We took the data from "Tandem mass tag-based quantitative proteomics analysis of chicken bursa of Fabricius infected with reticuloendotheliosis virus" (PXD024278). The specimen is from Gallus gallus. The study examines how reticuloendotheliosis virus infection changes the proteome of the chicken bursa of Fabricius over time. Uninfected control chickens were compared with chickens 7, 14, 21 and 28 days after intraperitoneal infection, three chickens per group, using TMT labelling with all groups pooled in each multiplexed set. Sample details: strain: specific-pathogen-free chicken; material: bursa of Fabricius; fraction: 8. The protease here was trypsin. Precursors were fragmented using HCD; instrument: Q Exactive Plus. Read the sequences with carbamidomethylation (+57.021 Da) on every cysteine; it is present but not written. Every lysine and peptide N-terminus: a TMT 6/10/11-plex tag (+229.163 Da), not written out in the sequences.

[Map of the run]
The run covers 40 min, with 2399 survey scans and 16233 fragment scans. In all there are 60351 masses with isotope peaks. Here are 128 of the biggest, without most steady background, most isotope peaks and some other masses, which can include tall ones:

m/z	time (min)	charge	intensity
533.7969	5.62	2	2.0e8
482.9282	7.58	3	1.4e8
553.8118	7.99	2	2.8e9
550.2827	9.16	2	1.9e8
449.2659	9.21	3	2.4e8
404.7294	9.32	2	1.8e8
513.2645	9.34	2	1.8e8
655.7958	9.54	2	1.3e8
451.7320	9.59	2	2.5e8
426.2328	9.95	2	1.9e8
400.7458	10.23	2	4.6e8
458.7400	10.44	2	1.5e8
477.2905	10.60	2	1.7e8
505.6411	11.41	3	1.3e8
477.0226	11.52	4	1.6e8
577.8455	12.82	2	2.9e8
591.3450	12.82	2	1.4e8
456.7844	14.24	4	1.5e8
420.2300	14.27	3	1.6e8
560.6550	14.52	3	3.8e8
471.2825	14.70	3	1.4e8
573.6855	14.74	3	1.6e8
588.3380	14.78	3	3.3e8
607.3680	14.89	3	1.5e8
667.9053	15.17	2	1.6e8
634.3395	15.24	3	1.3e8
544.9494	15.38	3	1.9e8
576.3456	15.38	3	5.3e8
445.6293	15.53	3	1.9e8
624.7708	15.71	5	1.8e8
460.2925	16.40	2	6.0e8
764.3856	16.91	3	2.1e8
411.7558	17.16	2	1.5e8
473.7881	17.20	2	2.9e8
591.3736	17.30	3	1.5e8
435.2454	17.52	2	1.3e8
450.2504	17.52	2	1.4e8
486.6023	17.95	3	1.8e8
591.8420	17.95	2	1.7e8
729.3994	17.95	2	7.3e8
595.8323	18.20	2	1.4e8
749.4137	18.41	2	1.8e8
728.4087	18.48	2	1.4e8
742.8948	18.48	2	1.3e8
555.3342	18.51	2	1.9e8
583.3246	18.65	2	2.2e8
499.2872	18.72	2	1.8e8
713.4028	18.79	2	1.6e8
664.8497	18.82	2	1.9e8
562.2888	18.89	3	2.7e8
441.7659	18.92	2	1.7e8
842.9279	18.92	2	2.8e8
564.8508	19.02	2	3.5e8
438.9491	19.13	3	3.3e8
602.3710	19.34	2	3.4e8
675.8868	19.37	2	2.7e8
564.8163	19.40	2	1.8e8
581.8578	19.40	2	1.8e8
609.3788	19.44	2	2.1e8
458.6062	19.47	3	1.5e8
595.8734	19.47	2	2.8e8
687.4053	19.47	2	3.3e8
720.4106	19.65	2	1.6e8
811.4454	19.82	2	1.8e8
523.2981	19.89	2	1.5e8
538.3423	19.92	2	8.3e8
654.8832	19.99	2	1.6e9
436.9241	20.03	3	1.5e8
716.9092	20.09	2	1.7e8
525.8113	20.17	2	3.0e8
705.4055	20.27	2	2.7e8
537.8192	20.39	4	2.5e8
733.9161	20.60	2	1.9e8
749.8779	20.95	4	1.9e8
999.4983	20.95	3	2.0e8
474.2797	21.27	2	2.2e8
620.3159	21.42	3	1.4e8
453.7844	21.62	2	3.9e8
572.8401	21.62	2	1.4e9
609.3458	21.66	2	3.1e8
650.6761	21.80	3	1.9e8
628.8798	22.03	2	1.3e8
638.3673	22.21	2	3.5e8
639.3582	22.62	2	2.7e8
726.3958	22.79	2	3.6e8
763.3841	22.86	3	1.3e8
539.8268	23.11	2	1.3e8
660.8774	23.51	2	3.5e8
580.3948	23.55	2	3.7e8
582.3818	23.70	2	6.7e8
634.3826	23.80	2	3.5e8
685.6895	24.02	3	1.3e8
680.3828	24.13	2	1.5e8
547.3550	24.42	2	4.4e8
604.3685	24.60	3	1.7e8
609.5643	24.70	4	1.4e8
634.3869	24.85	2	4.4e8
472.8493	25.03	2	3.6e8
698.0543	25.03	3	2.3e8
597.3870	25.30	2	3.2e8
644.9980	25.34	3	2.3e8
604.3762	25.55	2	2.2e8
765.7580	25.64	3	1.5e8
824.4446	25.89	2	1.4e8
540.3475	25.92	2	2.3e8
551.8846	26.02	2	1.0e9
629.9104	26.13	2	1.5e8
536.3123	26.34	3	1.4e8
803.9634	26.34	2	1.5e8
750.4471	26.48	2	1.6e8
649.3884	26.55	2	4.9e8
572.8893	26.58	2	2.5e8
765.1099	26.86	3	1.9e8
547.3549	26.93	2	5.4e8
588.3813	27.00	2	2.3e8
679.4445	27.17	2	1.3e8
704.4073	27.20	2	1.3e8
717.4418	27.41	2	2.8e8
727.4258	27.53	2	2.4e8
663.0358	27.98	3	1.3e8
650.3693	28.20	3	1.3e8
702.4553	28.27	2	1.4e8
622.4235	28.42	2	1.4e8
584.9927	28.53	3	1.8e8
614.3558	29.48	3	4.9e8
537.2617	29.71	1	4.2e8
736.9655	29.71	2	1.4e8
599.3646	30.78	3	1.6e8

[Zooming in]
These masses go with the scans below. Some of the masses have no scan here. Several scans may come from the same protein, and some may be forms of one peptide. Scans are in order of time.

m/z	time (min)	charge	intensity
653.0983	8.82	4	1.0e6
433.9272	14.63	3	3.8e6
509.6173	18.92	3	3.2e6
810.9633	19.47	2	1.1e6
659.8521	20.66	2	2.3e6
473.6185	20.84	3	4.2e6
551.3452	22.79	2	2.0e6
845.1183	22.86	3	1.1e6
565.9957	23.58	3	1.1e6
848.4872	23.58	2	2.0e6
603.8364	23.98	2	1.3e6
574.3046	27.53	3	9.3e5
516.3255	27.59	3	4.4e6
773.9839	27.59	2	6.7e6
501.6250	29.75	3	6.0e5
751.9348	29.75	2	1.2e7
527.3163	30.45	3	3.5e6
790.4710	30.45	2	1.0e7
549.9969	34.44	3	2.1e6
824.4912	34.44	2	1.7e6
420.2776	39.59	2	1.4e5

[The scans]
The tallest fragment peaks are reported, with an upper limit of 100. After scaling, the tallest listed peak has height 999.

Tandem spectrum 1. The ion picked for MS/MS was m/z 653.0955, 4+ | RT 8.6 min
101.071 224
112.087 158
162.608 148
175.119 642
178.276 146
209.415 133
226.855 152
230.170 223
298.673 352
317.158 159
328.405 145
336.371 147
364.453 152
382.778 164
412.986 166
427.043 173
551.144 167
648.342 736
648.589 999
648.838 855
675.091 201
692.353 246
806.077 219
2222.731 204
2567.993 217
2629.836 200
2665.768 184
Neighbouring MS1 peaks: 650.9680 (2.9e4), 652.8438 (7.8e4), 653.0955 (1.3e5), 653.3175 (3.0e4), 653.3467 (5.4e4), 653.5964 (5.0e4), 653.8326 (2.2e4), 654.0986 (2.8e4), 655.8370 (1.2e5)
First choice: unidentified

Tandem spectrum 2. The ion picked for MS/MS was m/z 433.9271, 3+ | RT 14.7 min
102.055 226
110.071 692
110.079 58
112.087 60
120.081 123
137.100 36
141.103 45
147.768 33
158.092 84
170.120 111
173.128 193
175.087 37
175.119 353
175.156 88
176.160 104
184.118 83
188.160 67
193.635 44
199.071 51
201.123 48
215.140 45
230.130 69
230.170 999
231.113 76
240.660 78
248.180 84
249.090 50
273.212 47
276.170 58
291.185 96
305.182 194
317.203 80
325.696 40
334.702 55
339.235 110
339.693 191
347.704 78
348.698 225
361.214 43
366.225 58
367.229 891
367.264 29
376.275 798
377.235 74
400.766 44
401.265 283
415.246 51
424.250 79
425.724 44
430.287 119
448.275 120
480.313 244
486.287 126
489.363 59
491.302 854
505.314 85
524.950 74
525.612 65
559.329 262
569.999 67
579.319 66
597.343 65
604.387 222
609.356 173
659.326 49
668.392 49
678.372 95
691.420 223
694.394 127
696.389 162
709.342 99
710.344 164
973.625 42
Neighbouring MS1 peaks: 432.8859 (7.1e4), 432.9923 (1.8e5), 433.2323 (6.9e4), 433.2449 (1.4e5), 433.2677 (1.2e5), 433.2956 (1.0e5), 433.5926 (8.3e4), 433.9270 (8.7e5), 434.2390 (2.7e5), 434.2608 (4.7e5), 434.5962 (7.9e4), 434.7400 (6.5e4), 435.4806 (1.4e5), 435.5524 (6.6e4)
First choice: HLESLDK, 0.98
Fragment annotation:
ion	m/z
Imm-E	102.055
Imm-H	110.071
internal SL-28	173.128
b1^2	184.118
internal SL	201.123
whole tag	230.170
b2^2	240.660
b3^2	305.182
a1	339.235
b4-18^2	339.693
b4^2	348.698
b1	367.229
y1	376.275
b2	480.313
y2	491.302
y3	604.387
b3	609.356
a4	668.392
b4-18	678.372
y4	691.420
b4	696.389

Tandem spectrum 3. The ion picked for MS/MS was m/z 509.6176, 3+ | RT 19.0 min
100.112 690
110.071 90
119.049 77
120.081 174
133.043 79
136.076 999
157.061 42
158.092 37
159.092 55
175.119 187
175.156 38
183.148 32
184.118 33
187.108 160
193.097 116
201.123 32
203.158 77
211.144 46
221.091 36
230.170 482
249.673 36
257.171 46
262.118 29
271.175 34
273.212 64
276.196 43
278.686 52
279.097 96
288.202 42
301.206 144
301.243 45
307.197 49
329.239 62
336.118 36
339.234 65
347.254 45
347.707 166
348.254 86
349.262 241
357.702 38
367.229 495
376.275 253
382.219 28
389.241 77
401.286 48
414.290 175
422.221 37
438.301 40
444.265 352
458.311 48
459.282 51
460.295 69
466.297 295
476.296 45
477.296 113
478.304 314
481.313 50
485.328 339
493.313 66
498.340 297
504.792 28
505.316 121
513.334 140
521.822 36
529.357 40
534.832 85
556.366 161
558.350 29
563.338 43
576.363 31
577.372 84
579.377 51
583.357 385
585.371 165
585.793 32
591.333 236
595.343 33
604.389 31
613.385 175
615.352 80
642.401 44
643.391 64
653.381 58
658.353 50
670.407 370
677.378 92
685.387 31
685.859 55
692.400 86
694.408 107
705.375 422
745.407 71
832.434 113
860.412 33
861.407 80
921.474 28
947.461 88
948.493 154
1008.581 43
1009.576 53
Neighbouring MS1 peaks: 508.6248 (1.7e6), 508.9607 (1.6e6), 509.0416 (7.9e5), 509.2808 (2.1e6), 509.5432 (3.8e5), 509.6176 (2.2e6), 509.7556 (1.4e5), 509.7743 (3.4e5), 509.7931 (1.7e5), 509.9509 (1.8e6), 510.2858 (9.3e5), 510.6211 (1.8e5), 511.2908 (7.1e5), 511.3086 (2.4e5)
First choice: HVLDSCSPLLR picked at isotope +1, 0.99
Fragment annotation:
ion	m/z
Imm-H	110.071
Imm-C(cam)	133.043
y1-17	158.092
y1	175.119
b1^2	184.118
whole tag	230.170
y4^2	249.673
y2-17	271.175
y2	288.202
a1	339.234
b4^2	347.707
b1	367.229
b5-18^2	382.219
y3	401.286
a2	438.301
b2	466.297
y4-17	481.313
y4	498.340
b3	579.377
y5	585.371
b4	694.408
y6	745.407
y7	832.434
y8	947.461

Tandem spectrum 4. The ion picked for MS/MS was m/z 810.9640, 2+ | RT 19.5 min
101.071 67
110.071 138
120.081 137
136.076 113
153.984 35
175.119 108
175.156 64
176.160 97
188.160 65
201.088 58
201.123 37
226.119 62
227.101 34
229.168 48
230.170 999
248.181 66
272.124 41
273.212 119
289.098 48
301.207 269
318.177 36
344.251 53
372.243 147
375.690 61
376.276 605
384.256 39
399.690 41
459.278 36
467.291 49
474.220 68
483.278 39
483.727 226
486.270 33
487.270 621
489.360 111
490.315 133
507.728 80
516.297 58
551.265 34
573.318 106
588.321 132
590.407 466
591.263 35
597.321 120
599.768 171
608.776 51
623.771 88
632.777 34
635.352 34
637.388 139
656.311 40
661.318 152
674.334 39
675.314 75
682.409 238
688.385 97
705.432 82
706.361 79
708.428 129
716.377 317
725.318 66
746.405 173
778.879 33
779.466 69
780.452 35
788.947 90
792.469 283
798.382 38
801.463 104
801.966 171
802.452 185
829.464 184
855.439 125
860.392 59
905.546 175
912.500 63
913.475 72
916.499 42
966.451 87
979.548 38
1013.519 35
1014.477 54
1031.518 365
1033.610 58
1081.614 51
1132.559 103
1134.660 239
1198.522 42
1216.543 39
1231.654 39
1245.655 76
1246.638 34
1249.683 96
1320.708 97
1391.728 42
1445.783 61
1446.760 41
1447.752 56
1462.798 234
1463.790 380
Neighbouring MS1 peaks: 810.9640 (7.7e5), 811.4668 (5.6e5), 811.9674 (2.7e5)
First choice: AADTQISDTLK, 0.99
Fragment annotation:
ion	m/z
Imm-Q	101.071
internal IS	201.123
whole tag	230.170
a1	273.212
b1	301.207
a2	344.251
b2	372.243
y1	376.276
a3	459.278
b3	487.270
y2	489.360
b4	588.321
y3	590.407
a5	688.385
y4	705.432
b5	716.377
y5	792.469
a6	801.463
parent-18^2	801.966
parent-17^2	802.452
b6	829.464
y6	905.546
b7	916.499
b8-18	1013.519
b8	1031.518
y7	1033.610
b9	1132.559
y8	1134.660
y9-18	1231.654
b10	1245.655
y9	1249.683
y10	1320.708

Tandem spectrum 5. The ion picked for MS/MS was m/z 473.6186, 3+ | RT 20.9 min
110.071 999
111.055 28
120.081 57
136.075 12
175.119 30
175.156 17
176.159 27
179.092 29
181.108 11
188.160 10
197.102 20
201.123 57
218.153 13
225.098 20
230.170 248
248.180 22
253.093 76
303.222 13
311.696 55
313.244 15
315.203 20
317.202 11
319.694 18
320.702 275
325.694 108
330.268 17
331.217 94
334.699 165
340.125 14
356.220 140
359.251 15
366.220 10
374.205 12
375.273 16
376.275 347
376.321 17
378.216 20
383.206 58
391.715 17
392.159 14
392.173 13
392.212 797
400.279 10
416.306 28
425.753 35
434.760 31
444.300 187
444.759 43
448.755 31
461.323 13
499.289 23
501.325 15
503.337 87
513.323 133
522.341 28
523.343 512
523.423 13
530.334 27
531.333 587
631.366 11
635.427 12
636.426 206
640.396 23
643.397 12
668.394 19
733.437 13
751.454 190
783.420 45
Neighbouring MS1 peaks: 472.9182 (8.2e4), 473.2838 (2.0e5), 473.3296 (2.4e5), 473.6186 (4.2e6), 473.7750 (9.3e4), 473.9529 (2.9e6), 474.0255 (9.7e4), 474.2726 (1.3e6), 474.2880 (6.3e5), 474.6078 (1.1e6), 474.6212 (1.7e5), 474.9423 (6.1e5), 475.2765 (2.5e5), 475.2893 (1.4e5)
First choice: TLSHDLFK, 0.99
Fragment annotation:
ion	m/z
Imm-H	110.071
Imm-F	120.081
internal SH-28	197.102
internal LS	201.123
internal SH	225.098
whole tag	230.170
internal HD	253.093
a1	303.222
b4-18^2	325.694
b1	331.217
b4^2	334.699
internal SHD	340.125
y1-17	359.251
y1	376.275
b5-18^2	383.206
b5^2	392.212
a2	416.306
b2	444.300
y5^2	444.759
b6^2	448.755
a3	503.337
b3-18	513.323
y2	523.343
b3	531.333
y3	636.426
a4	640.396
b4	668.394
y4-18	733.437
y4	751.454
b5	783.420

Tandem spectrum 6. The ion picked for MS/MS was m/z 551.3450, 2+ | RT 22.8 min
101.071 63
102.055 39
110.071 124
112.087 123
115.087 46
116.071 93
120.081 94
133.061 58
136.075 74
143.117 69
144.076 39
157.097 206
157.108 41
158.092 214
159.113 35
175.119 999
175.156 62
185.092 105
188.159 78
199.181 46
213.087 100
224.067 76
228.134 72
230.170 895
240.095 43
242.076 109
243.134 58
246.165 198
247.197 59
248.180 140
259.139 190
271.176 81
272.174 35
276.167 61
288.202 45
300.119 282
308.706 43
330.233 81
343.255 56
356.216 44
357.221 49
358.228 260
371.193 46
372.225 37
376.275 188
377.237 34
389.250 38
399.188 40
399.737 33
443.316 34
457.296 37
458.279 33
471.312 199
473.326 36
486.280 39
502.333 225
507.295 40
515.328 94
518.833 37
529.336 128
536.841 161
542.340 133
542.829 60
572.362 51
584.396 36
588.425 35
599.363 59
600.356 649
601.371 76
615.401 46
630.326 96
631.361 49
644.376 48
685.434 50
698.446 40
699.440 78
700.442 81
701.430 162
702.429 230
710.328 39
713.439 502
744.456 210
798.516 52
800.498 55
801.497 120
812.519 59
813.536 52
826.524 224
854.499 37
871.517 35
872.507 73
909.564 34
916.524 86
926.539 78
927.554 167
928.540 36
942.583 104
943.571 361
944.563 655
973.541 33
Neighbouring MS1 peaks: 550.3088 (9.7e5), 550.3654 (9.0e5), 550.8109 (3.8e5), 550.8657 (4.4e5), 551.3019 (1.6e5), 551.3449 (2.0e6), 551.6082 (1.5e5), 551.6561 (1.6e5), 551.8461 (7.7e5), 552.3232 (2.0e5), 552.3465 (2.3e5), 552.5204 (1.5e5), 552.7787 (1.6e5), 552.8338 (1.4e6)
First choice: QLELLTR, 0.80; or none of these, 0.20
Fragment annotation:
ion	m/z
Imm-Q	101.071
Imm-E	102.055
Imm-R-17	112.087
y1-18	157.108
y1-17	158.092
y1	175.119
whole tag	230.170
y2-17	259.139
y2	276.167
a1	330.233
internal LEL	356.216
b1	358.228
y3-17	372.225
y3	389.250
a2	443.316
b2	471.312
y4	502.333
parent-18^2	542.340
parent-17^2	542.829
a3	572.362
b3	600.356
b4	713.439
y6	744.456
b5	826.524
b6-18	909.564

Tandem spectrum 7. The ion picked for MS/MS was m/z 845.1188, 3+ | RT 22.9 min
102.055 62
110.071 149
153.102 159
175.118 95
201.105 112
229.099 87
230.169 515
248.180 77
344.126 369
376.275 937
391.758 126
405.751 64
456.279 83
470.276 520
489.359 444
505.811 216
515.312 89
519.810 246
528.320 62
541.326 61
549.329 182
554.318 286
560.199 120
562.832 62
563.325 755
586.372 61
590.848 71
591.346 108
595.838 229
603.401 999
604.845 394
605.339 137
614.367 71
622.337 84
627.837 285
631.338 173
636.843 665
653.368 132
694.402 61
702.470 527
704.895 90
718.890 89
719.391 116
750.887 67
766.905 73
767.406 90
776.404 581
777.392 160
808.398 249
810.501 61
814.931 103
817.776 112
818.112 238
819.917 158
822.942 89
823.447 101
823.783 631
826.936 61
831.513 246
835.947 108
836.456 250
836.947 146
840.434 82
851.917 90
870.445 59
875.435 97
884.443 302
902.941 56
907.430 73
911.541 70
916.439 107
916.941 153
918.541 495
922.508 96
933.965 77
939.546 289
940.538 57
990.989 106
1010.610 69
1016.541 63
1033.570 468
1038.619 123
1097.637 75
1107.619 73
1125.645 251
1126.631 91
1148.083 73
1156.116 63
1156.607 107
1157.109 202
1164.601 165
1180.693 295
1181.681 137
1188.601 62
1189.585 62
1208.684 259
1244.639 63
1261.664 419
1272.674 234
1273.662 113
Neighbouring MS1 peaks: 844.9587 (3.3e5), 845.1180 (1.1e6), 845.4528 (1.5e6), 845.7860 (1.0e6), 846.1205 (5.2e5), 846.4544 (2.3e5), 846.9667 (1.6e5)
First choice: ERPVVEVSM(+15.99)PMDSEVNLK, 0.98
Fragment annotation:
ion	m/z
Imm-E	102.055
internal PM-28	201.105
internal PM	229.099
whole tag	230.169
internal PMD	344.126
y1	376.275
b5^2	405.751
b6^2	470.276
y2	489.359
b2	515.312
b7^2	519.810
b8-18^2	554.318
internal PMDSE	560.199
b8^2	563.325
y3-17	586.372
y3	603.401
b9-18^2	627.837
y9^2	631.338
b9^2	636.843
b4-17	694.402
y4	702.470
b11^2	750.887
b12^2	808.398
b5	810.501
parent-64^3	823.783
y5	831.513
b13^2	851.917
b14-18^2	907.430
b14^2	916.439
b14^2+i	916.941
y6	918.541
b6-17	922.508
b6	939.546
y7-17	1016.541
y7	1033.570
b7	1038.619
b8	1125.645
y8	1164.601
b9-64	1208.684
y9-17	1244.639
y9	1261.664
b9	1272.674

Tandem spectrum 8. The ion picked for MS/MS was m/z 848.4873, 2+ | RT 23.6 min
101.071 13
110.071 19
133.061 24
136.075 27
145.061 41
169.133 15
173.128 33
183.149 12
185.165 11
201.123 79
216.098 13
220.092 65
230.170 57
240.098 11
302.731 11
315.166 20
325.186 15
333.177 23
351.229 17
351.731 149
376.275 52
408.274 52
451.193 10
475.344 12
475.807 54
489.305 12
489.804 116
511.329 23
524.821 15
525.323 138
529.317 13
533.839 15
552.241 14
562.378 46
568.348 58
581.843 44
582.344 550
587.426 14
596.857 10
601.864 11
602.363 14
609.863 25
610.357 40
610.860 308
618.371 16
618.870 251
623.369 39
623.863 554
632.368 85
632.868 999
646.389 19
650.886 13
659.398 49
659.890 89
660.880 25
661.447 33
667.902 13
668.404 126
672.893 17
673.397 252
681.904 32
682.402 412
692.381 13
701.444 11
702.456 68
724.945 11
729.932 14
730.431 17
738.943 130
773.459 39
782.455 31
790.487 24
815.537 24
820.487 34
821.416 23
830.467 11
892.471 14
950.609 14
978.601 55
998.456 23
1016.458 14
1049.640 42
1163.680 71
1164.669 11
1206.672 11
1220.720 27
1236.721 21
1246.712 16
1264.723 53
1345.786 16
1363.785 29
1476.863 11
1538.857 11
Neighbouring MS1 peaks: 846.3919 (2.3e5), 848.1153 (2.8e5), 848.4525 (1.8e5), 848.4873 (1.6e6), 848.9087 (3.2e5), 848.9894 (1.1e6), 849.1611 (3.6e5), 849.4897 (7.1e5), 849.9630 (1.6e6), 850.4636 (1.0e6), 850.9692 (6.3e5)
First choice: KDLYANTVLSGG, 0.99
Fragment annotation:
ion	m/z
y2	133.061
Imm-Y	136.075
internal SG	145.061
internal TV-28	173.128
internal TV	201.123
internal NT	216.098
y3	220.092
whole tag	230.170
y4-18	315.166
y4	333.177
b6^2	582.344
b1	587.426
b7-18^2	623.863
b7^2	632.868
b8-18^2	673.397
b8^2	682.402
b2	702.456
b9-18^2	729.932
b9-17^2	730.431
b9^2	738.943
b10-18^2	773.459
b10^2	782.455
b3	815.537
a4	950.609
b4	978.601
b5	1049.640
b6	1163.680
b7-18	1246.712
b7	1264.723
b8-18	1345.786
b8	1363.785

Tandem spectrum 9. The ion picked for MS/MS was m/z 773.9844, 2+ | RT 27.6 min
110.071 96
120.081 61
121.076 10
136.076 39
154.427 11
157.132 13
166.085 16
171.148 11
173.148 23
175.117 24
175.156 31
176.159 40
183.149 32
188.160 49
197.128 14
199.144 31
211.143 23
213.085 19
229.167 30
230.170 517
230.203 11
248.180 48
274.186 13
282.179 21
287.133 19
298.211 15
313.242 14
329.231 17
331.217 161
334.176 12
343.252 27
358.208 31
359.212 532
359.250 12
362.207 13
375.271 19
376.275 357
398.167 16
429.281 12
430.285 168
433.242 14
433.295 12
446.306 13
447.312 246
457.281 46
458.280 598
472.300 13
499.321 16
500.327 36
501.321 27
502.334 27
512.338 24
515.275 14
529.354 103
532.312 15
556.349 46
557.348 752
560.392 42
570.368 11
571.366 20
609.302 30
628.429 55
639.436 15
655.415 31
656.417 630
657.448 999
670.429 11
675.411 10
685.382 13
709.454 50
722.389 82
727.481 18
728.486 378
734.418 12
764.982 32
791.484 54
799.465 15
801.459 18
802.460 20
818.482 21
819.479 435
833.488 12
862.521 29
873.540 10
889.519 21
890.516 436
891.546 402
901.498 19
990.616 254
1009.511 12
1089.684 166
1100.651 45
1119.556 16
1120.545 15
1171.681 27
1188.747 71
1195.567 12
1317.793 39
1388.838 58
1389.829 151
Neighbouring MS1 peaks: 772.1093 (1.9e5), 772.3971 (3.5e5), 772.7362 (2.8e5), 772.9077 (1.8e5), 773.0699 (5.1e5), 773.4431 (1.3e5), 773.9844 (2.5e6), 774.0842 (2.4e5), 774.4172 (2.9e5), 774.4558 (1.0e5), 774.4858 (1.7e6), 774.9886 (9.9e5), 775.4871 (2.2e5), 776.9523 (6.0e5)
First choice: EVVVYAPLAK, 0.99
Fragment annotation:
ion	m/z
Imm-Y	136.076
internal VV-28	171.148
internal PL-28	183.149
internal VV	199.144
internal PL	211.143
whole tag	230.170
internal APL	282.179
internal VVV	298.211
a1	331.217
internal VYA	334.176
b1	359.212
y1-17	359.250
internal VVY	362.207
y1	376.275
a2	430.285
internal VVYA	433.242
y2	447.312
b2	458.280
a3	529.354
b3	557.348
y3	560.392
y4-18	639.436
b4	656.417
y4	657.448
y5	728.486
parent-18^2	764.982
a5	791.484
b5	819.479
a6	862.521
b6	890.516
y6	891.546
y7	990.616
y8	1089.684
b8	1100.651
b9	1171.681
y9	1188.747

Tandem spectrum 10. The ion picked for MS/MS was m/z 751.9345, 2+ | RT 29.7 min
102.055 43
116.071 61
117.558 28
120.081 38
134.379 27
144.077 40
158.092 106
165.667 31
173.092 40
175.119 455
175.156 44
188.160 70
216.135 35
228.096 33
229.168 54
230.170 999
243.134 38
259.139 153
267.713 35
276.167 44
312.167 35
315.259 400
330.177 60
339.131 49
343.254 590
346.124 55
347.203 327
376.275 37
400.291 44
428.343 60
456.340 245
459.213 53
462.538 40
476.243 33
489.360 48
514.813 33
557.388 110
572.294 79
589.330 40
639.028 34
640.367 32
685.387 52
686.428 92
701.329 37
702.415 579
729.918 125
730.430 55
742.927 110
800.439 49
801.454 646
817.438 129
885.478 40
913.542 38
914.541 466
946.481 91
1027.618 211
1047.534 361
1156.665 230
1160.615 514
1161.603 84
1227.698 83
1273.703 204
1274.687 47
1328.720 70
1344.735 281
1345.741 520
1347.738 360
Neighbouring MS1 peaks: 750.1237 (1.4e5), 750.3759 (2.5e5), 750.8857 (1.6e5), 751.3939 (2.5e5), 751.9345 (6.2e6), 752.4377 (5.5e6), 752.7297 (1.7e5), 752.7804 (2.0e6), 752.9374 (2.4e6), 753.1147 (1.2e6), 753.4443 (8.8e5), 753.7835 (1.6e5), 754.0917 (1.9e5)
First choice: IITEDLLEATR, 0.99
Fragment annotation:
ion	m/z
Imm-E	102.055
y1-17	158.092
internal AT	173.092
y1	175.119
whole tag	230.170
internal LE	243.134
y2-17	259.139
y2	276.167
a1	315.259
y3-17	330.177
b1	343.254
internal TED	346.124
y3	347.203
a2	428.343
b2	456.340
y4	476.243
b3	557.388
y5	589.330
y6-17	685.387
b4	686.428
y6	702.415
parent-18^2	742.927
b5	801.454
y7	817.438
b6	914.541
y8	946.481
b7	1027.618
y9	1047.534
b8	1156.665
y10	1160.615
b9	1227.698

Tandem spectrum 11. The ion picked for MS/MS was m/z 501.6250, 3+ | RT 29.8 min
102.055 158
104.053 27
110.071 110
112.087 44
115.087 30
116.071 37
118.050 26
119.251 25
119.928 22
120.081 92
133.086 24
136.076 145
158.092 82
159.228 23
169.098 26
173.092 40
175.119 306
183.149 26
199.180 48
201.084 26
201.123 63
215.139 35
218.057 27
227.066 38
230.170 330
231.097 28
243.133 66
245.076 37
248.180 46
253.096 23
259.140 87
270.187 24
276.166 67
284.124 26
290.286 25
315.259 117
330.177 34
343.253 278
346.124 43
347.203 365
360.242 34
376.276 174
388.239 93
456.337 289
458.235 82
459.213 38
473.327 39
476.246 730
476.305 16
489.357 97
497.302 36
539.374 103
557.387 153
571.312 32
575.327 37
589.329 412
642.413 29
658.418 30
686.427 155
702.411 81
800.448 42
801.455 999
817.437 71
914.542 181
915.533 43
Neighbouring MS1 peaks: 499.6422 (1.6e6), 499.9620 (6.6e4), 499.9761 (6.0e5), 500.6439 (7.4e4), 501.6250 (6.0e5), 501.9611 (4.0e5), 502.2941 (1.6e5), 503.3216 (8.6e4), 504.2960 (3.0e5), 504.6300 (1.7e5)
Same neutral mass as scan 10, in a different charge state and at about the same time. Recurring here: that scan's b6, y1, y2, y3, y4, y5, y6 and y7.
First choice: IITEDLLEATR, 0.99
Fragment annotation:
ion	m/z
Imm-E	102.055
Imm-R-17	112.087
y1-17	158.092
internal AT	173.092
y1	175.119
internal IT	215.139
internal ED-18	227.066
whole tag	230.170
internal TE	231.097
internal LE	243.133
internal ED	245.076
y2-17	259.140
y2	276.166
a1	315.259
y3-17	330.177
b1	343.253
internal TED	346.124
y3	347.203
b2	456.337
y4-18	458.235
y4	476.246
b3-18	539.374
b3	557.387
y5	589.329
b4	686.427
y6	702.411
b5	801.455
y7	817.437
b6	914.542

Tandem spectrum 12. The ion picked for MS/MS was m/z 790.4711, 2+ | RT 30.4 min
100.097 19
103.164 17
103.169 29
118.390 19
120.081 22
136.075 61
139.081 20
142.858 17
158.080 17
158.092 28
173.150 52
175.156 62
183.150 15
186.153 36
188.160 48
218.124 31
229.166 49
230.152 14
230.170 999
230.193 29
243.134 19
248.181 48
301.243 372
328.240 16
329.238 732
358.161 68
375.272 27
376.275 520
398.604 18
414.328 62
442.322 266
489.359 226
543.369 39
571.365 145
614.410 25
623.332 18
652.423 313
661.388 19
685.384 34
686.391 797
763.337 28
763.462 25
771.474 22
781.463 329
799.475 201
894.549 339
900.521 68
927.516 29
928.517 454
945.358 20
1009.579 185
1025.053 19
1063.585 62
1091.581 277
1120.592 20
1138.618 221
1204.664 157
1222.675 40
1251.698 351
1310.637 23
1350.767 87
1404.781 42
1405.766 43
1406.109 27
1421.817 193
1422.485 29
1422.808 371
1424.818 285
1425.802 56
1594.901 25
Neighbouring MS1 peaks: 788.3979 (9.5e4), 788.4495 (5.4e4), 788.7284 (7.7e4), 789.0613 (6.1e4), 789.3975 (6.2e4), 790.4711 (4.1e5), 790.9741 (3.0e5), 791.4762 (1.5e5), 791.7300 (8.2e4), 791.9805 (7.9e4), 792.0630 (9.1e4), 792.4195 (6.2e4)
First choice: VIEDIEYLK, 0.99
Fragment annotation:
ion	m/z
Imm-Y	136.075
whole tag	230.170
internal IE	243.134
a1	301.243
b1	329.238
internal IED	358.161
y1	376.275
a2	414.328
b2	442.322
y2	489.359
a3	543.369
b3	571.365
y3	652.423
b4	686.391
y4	781.463
b5	799.475
y5	894.549
a6	900.521
b6	928.517
y6	1009.579
a7	1063.585
b7	1091.581
y7	1138.618
b8	1204.664
y8	1251.698

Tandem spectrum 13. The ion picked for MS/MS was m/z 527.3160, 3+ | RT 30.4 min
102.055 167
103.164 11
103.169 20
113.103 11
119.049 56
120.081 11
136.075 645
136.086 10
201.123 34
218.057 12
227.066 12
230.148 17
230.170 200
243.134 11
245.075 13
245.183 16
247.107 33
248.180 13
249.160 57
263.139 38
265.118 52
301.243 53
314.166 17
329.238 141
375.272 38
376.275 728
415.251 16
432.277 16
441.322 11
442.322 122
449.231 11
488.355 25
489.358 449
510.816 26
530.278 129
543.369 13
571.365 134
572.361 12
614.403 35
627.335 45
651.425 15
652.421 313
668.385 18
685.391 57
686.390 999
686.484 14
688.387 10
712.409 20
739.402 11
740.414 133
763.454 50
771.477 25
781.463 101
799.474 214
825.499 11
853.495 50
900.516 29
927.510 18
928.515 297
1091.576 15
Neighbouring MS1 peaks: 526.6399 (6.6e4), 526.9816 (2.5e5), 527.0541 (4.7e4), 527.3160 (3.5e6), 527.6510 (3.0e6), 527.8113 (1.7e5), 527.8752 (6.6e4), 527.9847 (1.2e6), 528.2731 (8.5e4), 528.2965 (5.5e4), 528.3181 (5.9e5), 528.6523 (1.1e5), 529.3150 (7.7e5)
Same neutral mass as scan 12, in a different charge state and at about the same time. The peaks in common include that scan's b4, b5, b6, b7, y1, y2, y3 and y4.
First choice: VIEDIEYLK, 0.99
Fragment annotation:
ion	m/z
Imm-E	102.055
Imm-Y	136.075
internal ED-18	227.066
whole tag	230.170
internal IE	243.134
internal ED	245.075
y2^2	245.183
a1	301.243
b1	329.238
y1	376.275
b2	442.322
y2	489.358
a3	543.369
b3	571.365
y3	652.421
b4-18	668.385
b4	686.390
y4-18	763.454
a5	771.477
y4	781.463
b5	799.474
a6	900.516
b6	928.515
b7	1091.576

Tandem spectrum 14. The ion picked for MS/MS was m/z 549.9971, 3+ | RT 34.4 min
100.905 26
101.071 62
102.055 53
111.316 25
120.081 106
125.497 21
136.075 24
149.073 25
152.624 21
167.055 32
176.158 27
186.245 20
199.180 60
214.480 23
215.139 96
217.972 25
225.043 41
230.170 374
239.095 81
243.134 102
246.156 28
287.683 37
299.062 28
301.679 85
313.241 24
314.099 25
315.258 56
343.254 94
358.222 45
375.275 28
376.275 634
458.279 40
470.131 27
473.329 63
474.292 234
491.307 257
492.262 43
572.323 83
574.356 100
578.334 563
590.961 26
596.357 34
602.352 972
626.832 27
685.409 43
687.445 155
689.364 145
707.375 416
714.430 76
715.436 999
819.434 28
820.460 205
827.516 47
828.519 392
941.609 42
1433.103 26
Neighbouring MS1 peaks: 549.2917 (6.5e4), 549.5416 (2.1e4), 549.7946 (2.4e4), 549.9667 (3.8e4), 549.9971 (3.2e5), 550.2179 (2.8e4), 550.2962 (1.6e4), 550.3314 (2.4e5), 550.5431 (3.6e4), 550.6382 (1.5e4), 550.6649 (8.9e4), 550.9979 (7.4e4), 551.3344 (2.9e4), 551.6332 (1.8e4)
First choice: LMQLLLESDK, 0.99
Fragment annotation:
ion	m/z
Imm-Q	101.071
Imm-E	102.055
internal LE-28	215.139
whole tag	230.170
internal LE	243.134
y2^2	246.156
a1	315.258
b1	343.254
y1	376.275
b2	474.292
y2	491.307
a3	574.356
y3	578.334
b3	602.352
a4	687.445
y4-18	689.364
y4	707.375
b4	715.436
y5	820.460
b5	828.519
b6	941.609

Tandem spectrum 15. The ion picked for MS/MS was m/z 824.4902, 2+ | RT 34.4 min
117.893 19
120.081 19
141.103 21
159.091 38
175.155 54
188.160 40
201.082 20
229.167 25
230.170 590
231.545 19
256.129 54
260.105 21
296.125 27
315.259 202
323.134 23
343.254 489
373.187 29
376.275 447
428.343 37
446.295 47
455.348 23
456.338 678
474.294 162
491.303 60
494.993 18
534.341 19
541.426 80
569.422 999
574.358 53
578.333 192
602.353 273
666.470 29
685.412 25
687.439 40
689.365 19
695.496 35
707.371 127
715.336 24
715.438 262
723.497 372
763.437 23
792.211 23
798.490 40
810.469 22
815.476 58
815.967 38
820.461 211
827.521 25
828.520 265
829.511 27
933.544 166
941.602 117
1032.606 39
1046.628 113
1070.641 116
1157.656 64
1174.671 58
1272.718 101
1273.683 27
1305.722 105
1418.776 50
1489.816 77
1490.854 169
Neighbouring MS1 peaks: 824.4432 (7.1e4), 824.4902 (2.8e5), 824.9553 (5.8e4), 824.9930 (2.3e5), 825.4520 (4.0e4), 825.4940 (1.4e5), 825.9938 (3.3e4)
Same neutral mass as scan 14, in a different charge state and at about the same time. The peaks in common include that scan's b4, b5, b6, y1, y2, y3, y4 and y5.
First choice: LMQLLLESDK, 0.99
Fragment annotation:
ion	m/z
whole tag	230.170
internal MQ	260.105
a1	315.259
b1	343.254
internal MQL	373.187
y1	376.275
a2	446.295
b2	474.294
y2	491.303
a3	574.358
y3	578.333
b3	602.353
a4	687.439
y4-18	689.365
y4	707.371
b4	715.438
parent-18^2	815.476
y5	820.461
b5	828.520
y6	933.544
b6	941.602
y7	1046.628
b7	1070.641
y8-17	1157.656
b9	1272.718
y9	1305.722

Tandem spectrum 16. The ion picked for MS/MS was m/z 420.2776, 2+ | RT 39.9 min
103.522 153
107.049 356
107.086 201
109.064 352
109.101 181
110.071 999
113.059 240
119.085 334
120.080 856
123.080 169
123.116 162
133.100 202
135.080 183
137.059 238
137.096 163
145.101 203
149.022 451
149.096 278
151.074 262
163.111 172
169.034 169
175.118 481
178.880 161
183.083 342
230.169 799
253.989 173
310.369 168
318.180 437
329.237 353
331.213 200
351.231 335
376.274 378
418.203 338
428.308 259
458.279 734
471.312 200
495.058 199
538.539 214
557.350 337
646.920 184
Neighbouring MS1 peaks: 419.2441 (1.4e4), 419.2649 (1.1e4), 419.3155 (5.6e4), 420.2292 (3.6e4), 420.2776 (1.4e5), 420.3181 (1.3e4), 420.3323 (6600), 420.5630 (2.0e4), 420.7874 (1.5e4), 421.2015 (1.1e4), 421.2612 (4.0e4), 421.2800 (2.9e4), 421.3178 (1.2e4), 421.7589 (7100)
First choice: no peptide assigned

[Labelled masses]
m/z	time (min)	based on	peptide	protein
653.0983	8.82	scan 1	unlabelled	-
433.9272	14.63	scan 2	HLESLDK	SLC12A9
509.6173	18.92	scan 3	HVLDSCSPLLR picked at isotope +1	GCN1
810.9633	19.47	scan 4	AADTQISDTLK	GCN1
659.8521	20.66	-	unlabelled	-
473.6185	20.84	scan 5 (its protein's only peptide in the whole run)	TLSHDLFK	ARHGAP25 (rests on one peptide)
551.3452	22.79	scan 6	QLELLTR (uncertain)	SLC12A9, if the peptide is right
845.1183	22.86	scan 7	ERPVVEVSM(+15.99)PMDSEVNLK	HELLS
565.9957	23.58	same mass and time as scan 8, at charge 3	KDLYANTVLSGG	ACTB (or a close relative)
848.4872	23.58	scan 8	KDLYANTVLSGG	ACTB (or a close relative)
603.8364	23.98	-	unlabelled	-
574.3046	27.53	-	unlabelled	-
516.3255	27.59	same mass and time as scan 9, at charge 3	EVVVYAPLAK	HELLS
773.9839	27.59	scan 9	EVVVYAPLAK	HELLS
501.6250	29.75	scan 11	IITEDLLEATR	GCN1
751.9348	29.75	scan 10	IITEDLLEATR	GCN1
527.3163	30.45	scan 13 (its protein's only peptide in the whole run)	VIEDIEYLK	NDUFA10 (rests on one peptide)
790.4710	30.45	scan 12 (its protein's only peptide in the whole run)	VIEDIEYLK	NDUFA10 (rests on one peptide)
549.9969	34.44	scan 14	LMQLLLESDK	GCN1
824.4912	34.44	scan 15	LMQLLLESDK	GCN1
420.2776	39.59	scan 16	unlabelled	-

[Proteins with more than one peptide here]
- Scans 3, 4, 10, 11, 14 and 15: 4 peptides of GCN1 activator of EIF2AK4 (GCN1, A0A8V0ZCN4). These scans cover residues 2-12, 241-251, 1381-1390 and 2151-2161 of its 2670 residues.
- Scans 7 and 9: 2 peptides of Proliferation-associated SNF2-like protein (HELLS, A0A8V0ZLT5). These scans cover residues 478-487 and 556-573 of its 853 residues.